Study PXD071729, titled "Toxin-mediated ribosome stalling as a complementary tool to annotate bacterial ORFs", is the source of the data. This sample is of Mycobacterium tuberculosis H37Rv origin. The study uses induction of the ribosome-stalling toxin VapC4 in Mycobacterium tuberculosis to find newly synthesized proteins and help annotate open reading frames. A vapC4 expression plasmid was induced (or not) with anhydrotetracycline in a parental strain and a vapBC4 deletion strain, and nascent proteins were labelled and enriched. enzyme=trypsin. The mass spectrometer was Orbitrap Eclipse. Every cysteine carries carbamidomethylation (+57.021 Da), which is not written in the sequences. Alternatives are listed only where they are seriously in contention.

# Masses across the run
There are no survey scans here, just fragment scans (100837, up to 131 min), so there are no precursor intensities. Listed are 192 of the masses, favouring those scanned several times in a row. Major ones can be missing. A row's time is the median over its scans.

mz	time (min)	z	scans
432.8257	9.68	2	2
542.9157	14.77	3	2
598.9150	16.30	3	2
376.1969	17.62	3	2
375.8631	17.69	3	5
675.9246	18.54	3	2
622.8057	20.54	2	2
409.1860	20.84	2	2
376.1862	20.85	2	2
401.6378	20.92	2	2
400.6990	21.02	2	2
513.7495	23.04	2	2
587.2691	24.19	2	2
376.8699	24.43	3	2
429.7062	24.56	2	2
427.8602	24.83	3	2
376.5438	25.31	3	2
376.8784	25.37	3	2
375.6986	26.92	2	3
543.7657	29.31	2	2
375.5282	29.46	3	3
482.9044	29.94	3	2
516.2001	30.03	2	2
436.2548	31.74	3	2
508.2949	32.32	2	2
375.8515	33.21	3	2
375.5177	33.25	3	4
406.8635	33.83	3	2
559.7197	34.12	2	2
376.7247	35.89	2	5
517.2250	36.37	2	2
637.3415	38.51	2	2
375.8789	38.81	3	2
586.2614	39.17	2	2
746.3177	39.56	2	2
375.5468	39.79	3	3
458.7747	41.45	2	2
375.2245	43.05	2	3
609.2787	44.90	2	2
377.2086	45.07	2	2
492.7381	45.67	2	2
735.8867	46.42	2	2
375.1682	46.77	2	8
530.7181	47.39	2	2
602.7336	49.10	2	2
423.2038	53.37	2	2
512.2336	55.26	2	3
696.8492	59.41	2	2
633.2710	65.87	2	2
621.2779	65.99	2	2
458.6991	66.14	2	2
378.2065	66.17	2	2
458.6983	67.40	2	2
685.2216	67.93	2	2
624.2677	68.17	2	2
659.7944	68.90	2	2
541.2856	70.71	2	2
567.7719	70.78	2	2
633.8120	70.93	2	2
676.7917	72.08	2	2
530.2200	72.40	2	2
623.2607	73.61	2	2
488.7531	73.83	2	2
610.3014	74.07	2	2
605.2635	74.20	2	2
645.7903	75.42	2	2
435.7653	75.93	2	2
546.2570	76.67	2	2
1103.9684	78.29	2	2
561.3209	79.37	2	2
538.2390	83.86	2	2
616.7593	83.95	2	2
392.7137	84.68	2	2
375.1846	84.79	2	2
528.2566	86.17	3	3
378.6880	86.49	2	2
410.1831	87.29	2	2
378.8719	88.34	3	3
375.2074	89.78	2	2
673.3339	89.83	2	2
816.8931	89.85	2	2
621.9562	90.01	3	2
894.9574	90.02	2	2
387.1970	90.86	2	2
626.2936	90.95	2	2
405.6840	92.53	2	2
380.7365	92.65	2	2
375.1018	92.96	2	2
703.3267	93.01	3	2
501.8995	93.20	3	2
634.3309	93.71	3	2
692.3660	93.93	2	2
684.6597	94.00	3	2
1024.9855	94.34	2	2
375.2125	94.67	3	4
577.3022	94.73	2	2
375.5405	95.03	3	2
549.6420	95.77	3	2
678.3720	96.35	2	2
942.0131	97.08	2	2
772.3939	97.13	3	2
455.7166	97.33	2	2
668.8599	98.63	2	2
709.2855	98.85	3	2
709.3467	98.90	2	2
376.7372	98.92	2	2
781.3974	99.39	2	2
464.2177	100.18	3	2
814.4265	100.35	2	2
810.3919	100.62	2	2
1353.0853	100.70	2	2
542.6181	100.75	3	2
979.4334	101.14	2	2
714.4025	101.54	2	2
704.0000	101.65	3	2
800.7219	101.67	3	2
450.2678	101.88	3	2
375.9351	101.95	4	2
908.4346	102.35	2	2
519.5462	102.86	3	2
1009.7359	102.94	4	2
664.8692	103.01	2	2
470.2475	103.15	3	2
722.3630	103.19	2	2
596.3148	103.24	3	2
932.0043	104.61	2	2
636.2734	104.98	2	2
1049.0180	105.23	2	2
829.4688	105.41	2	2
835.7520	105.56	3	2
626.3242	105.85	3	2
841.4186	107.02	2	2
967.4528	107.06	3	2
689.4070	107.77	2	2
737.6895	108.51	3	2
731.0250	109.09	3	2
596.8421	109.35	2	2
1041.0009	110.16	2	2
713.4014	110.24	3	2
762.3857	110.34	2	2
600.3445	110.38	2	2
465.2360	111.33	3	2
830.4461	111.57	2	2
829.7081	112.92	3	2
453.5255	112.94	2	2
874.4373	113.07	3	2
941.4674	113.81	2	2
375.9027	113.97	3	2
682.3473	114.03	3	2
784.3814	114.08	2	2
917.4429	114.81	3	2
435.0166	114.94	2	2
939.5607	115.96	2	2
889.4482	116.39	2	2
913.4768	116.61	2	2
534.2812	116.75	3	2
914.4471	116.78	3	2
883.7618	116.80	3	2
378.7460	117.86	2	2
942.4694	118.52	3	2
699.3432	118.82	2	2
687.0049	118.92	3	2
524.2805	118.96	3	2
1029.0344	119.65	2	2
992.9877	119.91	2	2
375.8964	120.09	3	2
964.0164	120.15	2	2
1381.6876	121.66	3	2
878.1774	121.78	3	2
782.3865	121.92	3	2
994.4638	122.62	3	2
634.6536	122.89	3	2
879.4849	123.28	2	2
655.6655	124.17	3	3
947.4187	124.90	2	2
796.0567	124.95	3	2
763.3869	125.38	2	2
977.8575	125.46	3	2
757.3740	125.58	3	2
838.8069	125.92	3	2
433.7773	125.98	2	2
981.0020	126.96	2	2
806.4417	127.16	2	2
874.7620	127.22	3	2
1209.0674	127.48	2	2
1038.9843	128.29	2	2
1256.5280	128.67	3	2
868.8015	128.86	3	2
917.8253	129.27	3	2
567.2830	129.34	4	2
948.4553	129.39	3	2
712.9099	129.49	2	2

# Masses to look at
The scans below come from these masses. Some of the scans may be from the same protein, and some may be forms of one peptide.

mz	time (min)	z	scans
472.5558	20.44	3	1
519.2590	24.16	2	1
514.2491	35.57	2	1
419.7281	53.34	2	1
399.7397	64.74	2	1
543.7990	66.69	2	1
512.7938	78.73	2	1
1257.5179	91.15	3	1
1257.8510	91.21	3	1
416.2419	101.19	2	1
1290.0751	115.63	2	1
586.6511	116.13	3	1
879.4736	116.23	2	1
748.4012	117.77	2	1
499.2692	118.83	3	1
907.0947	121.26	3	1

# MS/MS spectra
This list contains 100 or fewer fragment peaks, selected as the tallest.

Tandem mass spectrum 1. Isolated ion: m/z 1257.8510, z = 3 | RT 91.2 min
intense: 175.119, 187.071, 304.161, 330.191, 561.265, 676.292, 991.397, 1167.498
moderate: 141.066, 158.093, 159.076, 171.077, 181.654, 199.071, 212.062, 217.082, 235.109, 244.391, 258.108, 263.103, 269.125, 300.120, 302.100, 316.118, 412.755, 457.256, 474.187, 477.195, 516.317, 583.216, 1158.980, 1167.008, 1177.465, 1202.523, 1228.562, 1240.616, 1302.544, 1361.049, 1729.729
Annotation: 175.119 y1 +R | 304.161 y2 +E | 561.265 y4 +QE | 676.292 y5 +D | 991.397 y8 +EAD | 1177.465 y10 +AD | 1167.008 y22++ | 1202.523 y23++ +A | 1302.544 y25++ +AE | 187.071 b2 +AD | 258.108 b3 +A | 474.187 b5 +DT | 158.093 y1-NH3 | 159.076 a2 | 199.071 int(DT-H2O) | 217.082 int(DT) | 235.109 int(DF-CO) | 263.103 int(DF) | 269.125 int(PGGG) | 302.100 int(DAD)
Ranking:
* ADADTTDFDVDAEAPGGGVREDTATDADEADDQEER isolated at M+2, probability 90%
From: Conserved protein similar to jag protein (Rv3920c, O53598)

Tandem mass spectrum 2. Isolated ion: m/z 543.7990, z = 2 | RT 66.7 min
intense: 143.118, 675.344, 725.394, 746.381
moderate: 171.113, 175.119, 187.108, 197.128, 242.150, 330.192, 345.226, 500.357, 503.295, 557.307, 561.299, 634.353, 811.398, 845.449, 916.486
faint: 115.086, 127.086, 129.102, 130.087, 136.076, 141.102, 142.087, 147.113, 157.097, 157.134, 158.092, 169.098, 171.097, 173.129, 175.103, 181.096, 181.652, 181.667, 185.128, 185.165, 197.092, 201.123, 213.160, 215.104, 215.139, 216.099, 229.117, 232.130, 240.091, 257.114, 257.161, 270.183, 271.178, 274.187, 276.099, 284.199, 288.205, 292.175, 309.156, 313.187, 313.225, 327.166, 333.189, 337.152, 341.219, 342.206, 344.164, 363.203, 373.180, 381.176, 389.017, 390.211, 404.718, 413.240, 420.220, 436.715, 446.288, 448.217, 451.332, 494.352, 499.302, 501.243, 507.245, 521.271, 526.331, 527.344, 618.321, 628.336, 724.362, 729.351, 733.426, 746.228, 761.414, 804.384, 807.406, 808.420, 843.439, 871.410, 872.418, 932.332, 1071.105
Annotation: 175.119 y1 +R | 390.211 y3 +SQ | 503.295 y4 +I | 618.321 y5 +D | 675.344 y6 +G | 746.381 y7 +A | 845.449 y8 +V | 916.486 y9 +A | 171.113 b2 +AV | 242.150 b3 +A | 341.219 b4 +V | 158.092 y1-NH3 | 373.180 y3-NH3 | 729.351 y7-NH3 | 143.118 a2 | 313.225 a4 | 173.129 int(IS-CO) | 201.123 int(IS) | 216.099 int(SQ) | 229.117 int(DI) | 270.183 int(VAV)
Ranking:
* AVAVAGDISQR, probability 99%
From: Hydroxyacyl-CoA dehydrogenase ChsB1 (chsB1, O53547)

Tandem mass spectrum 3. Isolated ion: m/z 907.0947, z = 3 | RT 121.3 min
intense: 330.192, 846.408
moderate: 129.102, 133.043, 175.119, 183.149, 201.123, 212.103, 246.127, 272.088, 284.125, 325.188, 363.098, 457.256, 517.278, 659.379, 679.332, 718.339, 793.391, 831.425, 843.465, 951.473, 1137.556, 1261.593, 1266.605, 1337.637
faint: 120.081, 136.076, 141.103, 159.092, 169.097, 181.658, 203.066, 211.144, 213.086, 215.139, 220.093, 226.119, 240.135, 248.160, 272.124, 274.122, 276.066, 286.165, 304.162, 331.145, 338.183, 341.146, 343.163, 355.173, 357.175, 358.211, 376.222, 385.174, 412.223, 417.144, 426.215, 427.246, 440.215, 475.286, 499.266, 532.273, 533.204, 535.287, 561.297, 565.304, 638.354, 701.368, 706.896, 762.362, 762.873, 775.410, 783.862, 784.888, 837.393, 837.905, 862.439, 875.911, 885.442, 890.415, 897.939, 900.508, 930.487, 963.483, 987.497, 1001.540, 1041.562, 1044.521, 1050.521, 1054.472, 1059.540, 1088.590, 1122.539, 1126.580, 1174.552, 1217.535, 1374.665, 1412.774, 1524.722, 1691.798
Annotation: 248.160 y2 +TK | 376.222 y3 +Q | 475.286 y4 +V | 638.354 y5 +Y | 775.410 y6 +H | 862.439 y7 +S | 963.483 y8 +T | 1050.521 y9 +S | 1137.556 y10 +S | 1266.605 y11 +E | 1337.637 y12 +A | 762.362 y13++ +W | 1691.798 y15 +PA | 846.408 y15++ | 951.473 y17++ +PL | 1044.521 y19++ +DA | 1122.539 y21++ +GV | 203.066 b2 +SD | 363.098 b3 +C | 533.204 b5 +LG | 129.102 y1-H2O | 358.211 y3-H2O | 837.393 y15-H2O++ | 837.905 y15-NH3++ | 272.124 int(GVD) | 284.125 int(DAP) | 331.145 int(CLG) | 343.163 int(GVDA) | 426.215 int(PAWA) | 133.043 imm C(cam) | 136.076 imm Y | 159.092 imm W
Ranking:
* SDCLGVDAPLPAWAESSTSHYVQTK, probability 99%
From: Secreted protein (Rv1006, O05592)

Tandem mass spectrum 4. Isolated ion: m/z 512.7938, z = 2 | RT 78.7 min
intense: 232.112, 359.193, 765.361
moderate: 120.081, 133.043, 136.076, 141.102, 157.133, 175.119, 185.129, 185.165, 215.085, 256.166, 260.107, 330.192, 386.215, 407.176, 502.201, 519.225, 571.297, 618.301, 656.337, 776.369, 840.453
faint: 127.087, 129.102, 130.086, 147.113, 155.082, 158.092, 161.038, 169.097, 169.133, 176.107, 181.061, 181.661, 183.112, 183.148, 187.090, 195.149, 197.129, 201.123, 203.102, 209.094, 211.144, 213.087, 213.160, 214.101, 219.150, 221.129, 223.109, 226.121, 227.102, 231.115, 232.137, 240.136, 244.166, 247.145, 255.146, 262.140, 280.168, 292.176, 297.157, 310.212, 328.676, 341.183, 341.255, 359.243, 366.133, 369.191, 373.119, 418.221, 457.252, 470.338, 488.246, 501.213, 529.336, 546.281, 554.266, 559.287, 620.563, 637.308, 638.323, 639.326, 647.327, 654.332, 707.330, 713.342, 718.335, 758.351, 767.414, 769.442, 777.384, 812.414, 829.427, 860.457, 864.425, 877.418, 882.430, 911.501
Annotation: 175.119 y1 +R | 488.246 y4 +PTD | 559.287 y5 +A | 656.337 y6 +P | 328.676 y6++ | 840.453 y8 +AL | 911.501 y9 +A | 185.129 b2 +IA | 256.166 b3 +A | 158.092 y1-NH3 | 638.323 y6-H2O | 157.133 a2
Ranking:
* IAALPAPTDR, probability 99%
From: GDP-polyphosphate phosphotransferase (ppk2, O05877)
Another precursor seems to contribute: CVFVCPDK, charge 2, m/z 512.73; its peaks: 147.113 y1 | 260.107 b2 | 262.140 y2 | 359.193 y3 | 407.176 b3 | 519.225 y4 | 765.361 y6 | 864.425 y7

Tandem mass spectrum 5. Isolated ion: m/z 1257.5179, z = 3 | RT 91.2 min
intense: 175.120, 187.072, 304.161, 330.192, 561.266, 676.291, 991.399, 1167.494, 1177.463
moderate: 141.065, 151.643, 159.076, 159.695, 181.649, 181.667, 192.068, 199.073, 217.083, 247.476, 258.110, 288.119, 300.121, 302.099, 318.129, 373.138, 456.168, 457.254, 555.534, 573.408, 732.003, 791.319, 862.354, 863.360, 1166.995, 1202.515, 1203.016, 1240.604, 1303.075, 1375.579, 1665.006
Annotation: 175.120 y1 +R | 304.161 y2 +E | 561.266 y4 +QE | 676.291 y5 +D | 791.319 y6 +D | 862.354 y7 +A | 991.399 y8 +E | 1177.463 y10 +AD | 1166.995 y22++ | 1202.515 y23++ +A | 187.072 b2 +AD | 258.110 b3 +A | 373.138 b4 +D | 159.076 a2 | 199.073 int(DT-H2O) | 217.083 int(DT) | 288.119 int(ADT) | 300.121 int(DTT-H2O) | 302.099 int(DAD) | 318.129 int(DTT) | 863.360 y7 13C | 1167.494 y22++ 13C | 1203.016 y23++ 13C
Ranking:
* ADADTTDFDVDAEAPGGGVREDTATDADEADDQEER isolated at M+1, probability 90%
From: Conserved protein similar to jag protein (Rv3920c, O53598)

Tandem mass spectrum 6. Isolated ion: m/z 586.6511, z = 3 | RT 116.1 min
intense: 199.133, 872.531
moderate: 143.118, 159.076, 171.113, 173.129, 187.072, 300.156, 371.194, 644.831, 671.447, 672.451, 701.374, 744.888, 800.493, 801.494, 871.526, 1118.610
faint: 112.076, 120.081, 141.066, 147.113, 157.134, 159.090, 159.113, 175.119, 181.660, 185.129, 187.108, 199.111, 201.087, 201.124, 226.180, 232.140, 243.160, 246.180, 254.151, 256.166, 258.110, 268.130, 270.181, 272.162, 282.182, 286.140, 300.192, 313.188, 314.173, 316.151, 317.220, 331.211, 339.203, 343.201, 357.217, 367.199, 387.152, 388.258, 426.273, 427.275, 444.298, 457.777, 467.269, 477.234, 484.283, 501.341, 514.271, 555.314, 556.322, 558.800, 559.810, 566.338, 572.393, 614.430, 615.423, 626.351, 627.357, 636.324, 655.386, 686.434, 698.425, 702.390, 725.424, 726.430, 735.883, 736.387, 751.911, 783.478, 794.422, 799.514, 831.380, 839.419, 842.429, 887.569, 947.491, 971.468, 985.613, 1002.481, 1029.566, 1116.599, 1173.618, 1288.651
Annotation: 175.119 y1 +R | 232.140 y2 +G | 331.211 y3 +V | 444.298 y4 +L | 572.393 y5 +K | 686.434 y6 +N | 799.514 y7 +L | 457.777 y8++ +D | 1029.566 y9 +D | 1116.599 y10 +S | 558.800 y10++ | 1173.618 y11 +G | 1288.651 y12 +D | 644.831 y12++ | 701.374 y13++ +I | 744.888 y14++ +S | 794.422 y15++ +V | 171.113 b2 +AV | 270.181 b3 +V | 357.217 b4 +S | 636.324 y12-NH3++ | 735.883 y14-H2O++ | 736.387 y14-NH3++ | 339.203 b4-H2O | 143.118 a2 | 282.182 int(VSI-H2O) | 286.140 int(IDG) | 300.192 int(VSI) | 316.151 int(SID)
Ranking:
* AVVSIDGSDDLNKLVGR, probability 99%
From: Conserved protein similar to jag protein (Rv3920c, O53598)
Another precursor seems to contribute: DAIAEGILAAVK, charge 2, m/z 585.84; its peaks: 147.113 y1 | 187.072 b2 | 246.180 y2 | 300.156 b3 | 317.220 y3 | 371.194 b4 | 388.258 y4 | 501.341 y5 | 671.447 y7 | 800.493 y8 | 871.526 y9

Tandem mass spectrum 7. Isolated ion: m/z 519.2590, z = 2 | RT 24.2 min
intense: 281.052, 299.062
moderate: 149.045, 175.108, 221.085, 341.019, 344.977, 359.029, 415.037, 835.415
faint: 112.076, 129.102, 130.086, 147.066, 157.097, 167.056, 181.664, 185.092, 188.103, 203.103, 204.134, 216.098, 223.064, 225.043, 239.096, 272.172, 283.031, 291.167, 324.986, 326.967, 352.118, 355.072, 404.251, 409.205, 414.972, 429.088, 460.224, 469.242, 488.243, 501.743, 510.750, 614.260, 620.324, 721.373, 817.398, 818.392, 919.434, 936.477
Annotation: 204.134 y2 +GK | 291.167 y3 +S | 404.251 y4 +L | 620.324 y6 +TD | 721.373 y7 +T | 835.415 y8 +N | 203.103 b2 +TT | 129.102 y1-H2O | 130.086 y1-NH3 | 817.398 y8-H2O | 818.392 y8-NH3 | 409.205 y8-H2O++ | 919.434 y9-NH3 | 460.224 y9-NH3++ | 185.092 b2-H2O | 175.108 a2 | 510.750 p-NH3++
Ranking:
* TTNTTDLSGK, probability 99%
From: Hydroxyacyl-CoA dehydrogenase ChsB1 (chsB1, O53547)

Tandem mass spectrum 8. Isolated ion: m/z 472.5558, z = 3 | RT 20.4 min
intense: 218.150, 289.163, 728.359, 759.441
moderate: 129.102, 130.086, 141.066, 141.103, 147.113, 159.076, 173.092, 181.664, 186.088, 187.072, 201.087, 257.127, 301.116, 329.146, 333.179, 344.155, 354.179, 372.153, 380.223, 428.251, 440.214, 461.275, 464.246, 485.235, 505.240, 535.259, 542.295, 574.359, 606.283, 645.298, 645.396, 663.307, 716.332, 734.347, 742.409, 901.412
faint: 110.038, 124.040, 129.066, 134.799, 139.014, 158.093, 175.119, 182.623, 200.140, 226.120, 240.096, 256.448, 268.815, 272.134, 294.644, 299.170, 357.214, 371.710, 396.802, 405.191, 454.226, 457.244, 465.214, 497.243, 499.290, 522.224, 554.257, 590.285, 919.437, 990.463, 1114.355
Annotation: 175.119 y1 +R | 289.163 y2 +N | 505.240 y4 +TD | 606.283 y5 +T | 663.307 y6 +G | 734.347 y7 +A | 919.437 y9 +GQ | 990.463 y10 +A | 201.087 b2 +AE | 329.146 b3 +Q | 497.243 b5 +PA | 554.257 b6 +G | 158.093 y1-NH3 | 272.134 y2-NH3 | 294.644 y5-H2O++ | 645.298 y6-H2O | 716.332 y7-H2O | 901.412 y9-H2O | 535.259 y11-H2O++ | 173.092 a2 | 226.120 int(PAG) | 257.127 int(AGQ) | 354.179 int(QPAG)
Ranking:
* AEQPAGQAGTTDNR, probability 99%
From: Small ribosomal subunit protein uS5 (rpsE, P9WH33)
Another precursor seems to contribute: GENALKDAK, charge 2, m/z 473.25; its peaks: 147.113 y1 | 187.072 b2 | 218.150 y2 | 301.116 b3 | 333.179 y3 | 372.153 b4 | 461.275 y4 | 485.235 b5 | 574.359 y5 | 645.396 y6 | 728.359 b7 | 759.441 y7

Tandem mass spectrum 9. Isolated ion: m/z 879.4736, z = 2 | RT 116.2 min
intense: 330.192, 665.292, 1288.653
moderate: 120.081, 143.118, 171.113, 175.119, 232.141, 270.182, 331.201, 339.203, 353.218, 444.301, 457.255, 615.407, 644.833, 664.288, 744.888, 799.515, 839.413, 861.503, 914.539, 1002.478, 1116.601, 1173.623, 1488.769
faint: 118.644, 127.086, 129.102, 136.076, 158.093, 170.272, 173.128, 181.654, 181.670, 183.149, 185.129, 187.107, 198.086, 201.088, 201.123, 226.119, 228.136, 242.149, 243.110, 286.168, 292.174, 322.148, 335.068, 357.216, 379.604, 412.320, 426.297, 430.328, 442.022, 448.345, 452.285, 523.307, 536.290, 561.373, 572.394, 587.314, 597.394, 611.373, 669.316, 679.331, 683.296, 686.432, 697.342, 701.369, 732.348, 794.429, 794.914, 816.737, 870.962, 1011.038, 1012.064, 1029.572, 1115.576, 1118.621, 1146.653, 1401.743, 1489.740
Same neutral mass as scan 6, at another charge and at about the same time. Recurring here: that scan's y9, y10, y11, y12, y12++, y13++, y14++ and y15++.
Annotation: 175.119 y1 +R | 232.141 y2 +G | 572.394 y5 +KLV | 686.432 y6 +N | 799.515 y7 +L | 914.539 y8 +D | 1029.572 y9 +D | 1116.601 y10 +S | 1173.623 y11 +G | 587.314 y11++ | 1288.653 y12 +D | 644.833 y12++ | 1401.743 y13 +I | 701.369 y13++ | 1488.769 y14 +S | 744.888 y14++ | 794.429 y15++ +V | 171.113 b2 +AV | 270.182 b3 +V | 357.216 b4 +S | 158.093 y1-NH3 | 339.203 b4-H2O | 452.285 b5-H2O | 143.118 a2 | 870.962 p-NH3++
Ranking:
* AVVSIDGSDDLNKLVGR, probability 99%
From: Conserved protein similar to jag protein (Rv3920c, O53598)

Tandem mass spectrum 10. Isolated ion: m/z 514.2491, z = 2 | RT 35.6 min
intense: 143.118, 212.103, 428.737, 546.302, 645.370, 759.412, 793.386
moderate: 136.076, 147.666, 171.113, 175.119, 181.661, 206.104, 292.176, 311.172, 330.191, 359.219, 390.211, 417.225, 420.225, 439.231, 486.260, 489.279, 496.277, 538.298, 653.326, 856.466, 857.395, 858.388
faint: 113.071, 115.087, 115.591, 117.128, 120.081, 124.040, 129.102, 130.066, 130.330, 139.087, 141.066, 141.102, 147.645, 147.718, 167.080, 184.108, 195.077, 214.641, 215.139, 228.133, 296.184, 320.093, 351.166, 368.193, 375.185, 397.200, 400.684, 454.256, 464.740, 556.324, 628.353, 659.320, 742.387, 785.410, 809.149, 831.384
Annotation: 175.119 y1 +R | 439.231 y3 +YT | 538.298 y4 +V | 653.326 y5 +D | 400.684 y6++ +M(+15.99) | 171.113 b2 +AV | 228.133 b3 +G | 793.386 y7-CH4SO | 311.172 b4-CH4SO | 143.118 a2 | 136.076 imm Y
Ranking:
* AVGM(+15.99)DVYTR, probability 99%
From: Putative S-adenosyl-L-methionine-dependent methyltransferase Rv0830 (Rv0830, P9WFI3)
Another precursor seems to contribute: VAPNVGVSQR, charge 2, m/z 513.79; its peaks: 390.211 y3 | 489.279 y4 | 546.302 y5 | 645.370 y6 | 759.412 y7 | 856.466 y8

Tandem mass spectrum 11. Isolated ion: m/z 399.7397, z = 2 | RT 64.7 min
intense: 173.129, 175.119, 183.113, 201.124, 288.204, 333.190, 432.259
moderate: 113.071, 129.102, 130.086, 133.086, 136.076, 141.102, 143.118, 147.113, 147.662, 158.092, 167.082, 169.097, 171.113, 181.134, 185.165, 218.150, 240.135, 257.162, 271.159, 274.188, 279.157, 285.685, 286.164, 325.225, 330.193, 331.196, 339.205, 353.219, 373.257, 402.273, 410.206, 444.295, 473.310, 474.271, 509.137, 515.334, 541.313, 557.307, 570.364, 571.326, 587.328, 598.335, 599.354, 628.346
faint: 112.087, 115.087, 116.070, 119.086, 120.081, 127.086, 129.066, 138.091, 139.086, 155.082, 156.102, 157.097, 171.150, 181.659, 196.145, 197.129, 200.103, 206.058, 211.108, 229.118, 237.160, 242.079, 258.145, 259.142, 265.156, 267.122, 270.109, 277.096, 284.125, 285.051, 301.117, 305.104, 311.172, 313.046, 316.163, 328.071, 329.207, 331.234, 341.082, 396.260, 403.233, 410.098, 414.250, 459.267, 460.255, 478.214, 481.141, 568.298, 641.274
Annotation: 147.113 y1 +K | 218.150 y2 +A | 331.234 y3 +I | 402.273 y4 +A | 473.310 y5 +A | 237.160 y5++ | 570.364 y6 +P | 285.685 y6++ | 229.118 b2 +EV | 129.102 y1-H2O | 130.086 y1-NH3 | 211.108 b2-H2O | 201.124 a2
Ranking:
* EVPAAIAK, probability 90%
From: Small ribosomal subunit protein uS5 (rpsE, P9WH33)
Another precursor seems to contribute: VAAPGDLR, charge 2, m/z 399.73; its peaks: 171.113 b2 | 175.119 y1 | 288.204 y2 | 339.205 b4 | 403.233 y3 | 460.255 y4 | 557.307 y5 | 628.346 y6

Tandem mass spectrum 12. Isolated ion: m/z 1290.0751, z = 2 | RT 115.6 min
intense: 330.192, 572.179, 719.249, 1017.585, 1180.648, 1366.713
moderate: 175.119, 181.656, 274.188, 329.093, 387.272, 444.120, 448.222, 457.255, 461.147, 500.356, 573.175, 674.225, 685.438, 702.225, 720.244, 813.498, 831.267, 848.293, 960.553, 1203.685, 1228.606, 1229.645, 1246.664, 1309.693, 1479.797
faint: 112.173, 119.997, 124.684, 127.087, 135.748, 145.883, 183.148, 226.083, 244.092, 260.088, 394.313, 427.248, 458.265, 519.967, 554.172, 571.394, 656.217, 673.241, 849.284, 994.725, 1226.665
Annotation: no assignments
Ranking: unidentified

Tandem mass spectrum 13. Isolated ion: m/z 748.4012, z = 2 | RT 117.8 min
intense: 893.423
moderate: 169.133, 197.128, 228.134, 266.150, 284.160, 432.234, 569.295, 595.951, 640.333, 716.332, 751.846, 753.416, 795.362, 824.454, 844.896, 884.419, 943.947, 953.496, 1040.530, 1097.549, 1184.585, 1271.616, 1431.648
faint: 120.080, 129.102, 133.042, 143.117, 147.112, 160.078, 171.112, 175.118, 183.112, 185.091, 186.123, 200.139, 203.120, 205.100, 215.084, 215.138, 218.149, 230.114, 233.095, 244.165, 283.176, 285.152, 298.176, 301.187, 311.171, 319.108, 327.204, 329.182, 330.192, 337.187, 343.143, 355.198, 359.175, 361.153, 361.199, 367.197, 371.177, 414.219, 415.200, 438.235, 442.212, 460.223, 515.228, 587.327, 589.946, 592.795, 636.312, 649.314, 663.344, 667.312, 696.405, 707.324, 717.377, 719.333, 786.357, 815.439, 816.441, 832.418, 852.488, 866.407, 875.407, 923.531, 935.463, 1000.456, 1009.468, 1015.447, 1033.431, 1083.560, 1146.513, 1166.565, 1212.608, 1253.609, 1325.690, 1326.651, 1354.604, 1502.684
Annotation: 147.112 y1 +K | 218.149 y2 +A | 696.405 y6 | 852.488 y8 +GV | 923.531 y9 +A | 1083.560 y10 +C | 1212.608 y11 +E | 1325.690 y12 +L | 663.344 y12++ | 171.112 b2 +AV | 129.102 y1-H2O | 200.139 y2-H2O | 460.223 b9-H2O++ | 143.117 a2 | 133.042 imm C(cam)
Ranking:
* AVLECAGVHDILAK, probability 90%
From: Small ribosomal subunit protein uS5 (rpsE, P9WH33)
Another precursor seems to contribute: AGVMTPVSACSSGSEAIAHAWR, charge 3, m/z 749.02; its peaks: 175.118 y1 | 228.134 b3 | 359.175 b4 | 361.199 y2 | 432.234 y3 | 569.295 y4 | 640.333 y5 | 753.416 y6 | 824.454 y7 | 953.496 y8 | 1040.530 y9 | 1097.549 y10 | 1184.585 y11 | 1271.616 y12 | 1431.648 y13 | 1502.684 y14

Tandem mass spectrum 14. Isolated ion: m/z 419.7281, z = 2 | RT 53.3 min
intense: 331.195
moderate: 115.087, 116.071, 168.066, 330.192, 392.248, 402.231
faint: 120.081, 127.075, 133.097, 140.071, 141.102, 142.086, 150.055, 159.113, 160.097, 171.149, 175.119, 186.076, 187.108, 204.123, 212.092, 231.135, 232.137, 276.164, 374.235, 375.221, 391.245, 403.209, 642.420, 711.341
Annotation: no assignments
Ranking: no reliable match

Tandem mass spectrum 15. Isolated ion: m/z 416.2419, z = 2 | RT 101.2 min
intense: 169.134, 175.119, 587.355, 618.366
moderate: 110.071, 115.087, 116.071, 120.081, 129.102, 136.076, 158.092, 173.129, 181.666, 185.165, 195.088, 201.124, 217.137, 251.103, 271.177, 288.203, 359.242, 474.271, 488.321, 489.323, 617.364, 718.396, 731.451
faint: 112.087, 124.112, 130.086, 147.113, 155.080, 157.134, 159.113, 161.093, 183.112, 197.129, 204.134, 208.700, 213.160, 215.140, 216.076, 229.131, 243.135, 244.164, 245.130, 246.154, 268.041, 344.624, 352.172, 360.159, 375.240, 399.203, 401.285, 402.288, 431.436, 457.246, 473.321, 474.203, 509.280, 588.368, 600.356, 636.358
Annotation: 175.119 y1 +R | 246.154 y2 +A | 359.242 y3 +I | 474.271 y4 +D | 587.355 y5 +L | 718.396 y6 +M | 245.130 b2 +LM | 158.092 y1-NH3 | 229.131 y2-NH3 | 457.246 y4-NH3 | 217.137 a2 | 360.159 int(MLD) | 112.087 imm R-NH3
Ranking:
* LMLDIAR, probability 95%
From: Conserved protein similar to jag protein (Rv3920c, O53598)

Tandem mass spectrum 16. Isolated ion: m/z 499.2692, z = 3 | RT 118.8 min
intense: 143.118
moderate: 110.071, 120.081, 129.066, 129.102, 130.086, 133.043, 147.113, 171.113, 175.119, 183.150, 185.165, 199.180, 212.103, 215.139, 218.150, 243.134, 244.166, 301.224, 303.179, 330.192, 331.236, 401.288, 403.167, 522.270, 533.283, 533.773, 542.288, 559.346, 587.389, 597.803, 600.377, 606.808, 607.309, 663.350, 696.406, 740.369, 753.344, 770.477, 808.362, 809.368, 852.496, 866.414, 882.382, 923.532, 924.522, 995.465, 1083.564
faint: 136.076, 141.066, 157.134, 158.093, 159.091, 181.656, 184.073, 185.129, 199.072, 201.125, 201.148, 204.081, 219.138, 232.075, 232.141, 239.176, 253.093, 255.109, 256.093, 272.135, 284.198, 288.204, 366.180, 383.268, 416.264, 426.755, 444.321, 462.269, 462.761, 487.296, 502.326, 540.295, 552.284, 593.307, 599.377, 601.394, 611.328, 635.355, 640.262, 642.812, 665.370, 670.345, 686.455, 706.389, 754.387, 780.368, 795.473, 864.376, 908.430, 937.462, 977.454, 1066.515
Same neutral mass as scan 13, in a different charge state. The peaks in common include scan 13's b2, y1, y2, y6, y8, y9, y10 and y12++.
Annotation: 147.113 y1 +K | 218.150 y2 +A | 331.236 y3 +L | 444.321 y4 +I | 559.346 y5 +D | 696.406 y6 +H | 795.473 y7 +V | 852.496 y8 +G | 426.755 y8++ | 923.532 y9 +A | 462.269 y9++ | 1083.564 y10 +C | 542.288 y10++ | 606.808 y11++ +E | 663.350 y12++ +L | 171.113 b2 +AV | 284.198 b3 +L | 937.462 b9 | 129.102 y1-H2O | 130.086 y1-NH3 | 201.125 y2-NH3 | 533.283 y10-H2O++ | 533.773 y10-NH3++ | 597.803 y11-H2O++ | 143.118 a2 | 366.180 int(HDI) | 403.167 int(LEC) | 110.071 imm H | 133.043 imm C(cam) | 607.309 y11++ 13C
Ranking:
* AVLECAGVHDILAK, probability 99%
From: Small ribosomal subunit protein uS5 (rpsE, P9WH33)

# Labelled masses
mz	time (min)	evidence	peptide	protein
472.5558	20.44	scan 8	AEQPAGQAGTTDNR	rpsE
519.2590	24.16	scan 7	TTNTTDLSGK	chsB1
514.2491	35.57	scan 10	AVGM(+15.99)DVYTR	Rv0830
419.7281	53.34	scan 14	unknown	-
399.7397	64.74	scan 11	EVPAAIAK	rpsE
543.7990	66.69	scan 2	AVAVAGDISQR	chsB1
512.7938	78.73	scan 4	IAALPAPTDR	ppk2
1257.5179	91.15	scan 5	ADADTTDFDVDAEAPGGGVREDTATDADEADDQEER isolated at M+1	Conserved protein similar to jag protein (O53598)
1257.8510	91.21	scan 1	ADADTTDFDVDAEAPGGGVREDTATDADEADDQEER isolated at M+2	Conserved protein similar to jag protein (O53598)
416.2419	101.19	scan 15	LMLDIAR	Conserved protein similar to jag protein (O53598)
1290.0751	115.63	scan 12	unknown	-
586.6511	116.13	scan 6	AVVSIDGSDDLNKLVGR	Conserved protein similar to jag protein (O53598)
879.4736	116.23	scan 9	AVVSIDGSDDLNKLVGR	Conserved protein similar to jag protein (O53598)
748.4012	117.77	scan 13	AVLECAGVHDILAK	rpsE
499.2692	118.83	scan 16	AVLECAGVHDILAK	rpsE
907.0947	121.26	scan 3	SDCLGVDAPLPAWAESSTSHYVQTK	Secreted protein (O05592)

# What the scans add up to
- Scans 1, 5, 6, 9 and 15: 3 peptides of Conserved protein similar to jag protein (Rv3920c, O53598). These scans cover residues 2-37, 71-87 and 113-119 of its 187 residues.
- Scans 2 and 7: 2 peptides of Hydroxyacyl-CoA dehydrogenase ChsB1 (chsB1, O53547). These scans cover residues 12-21 and 76-86 of its 317 residues.
- Scans 8, 11, 13 and 16: 3 peptides of Small ribosomal subunit protein uS5 (rpsE, P9WH33). These scans cover residues 2-15, 86-93 and 144-157 of its 220 residues.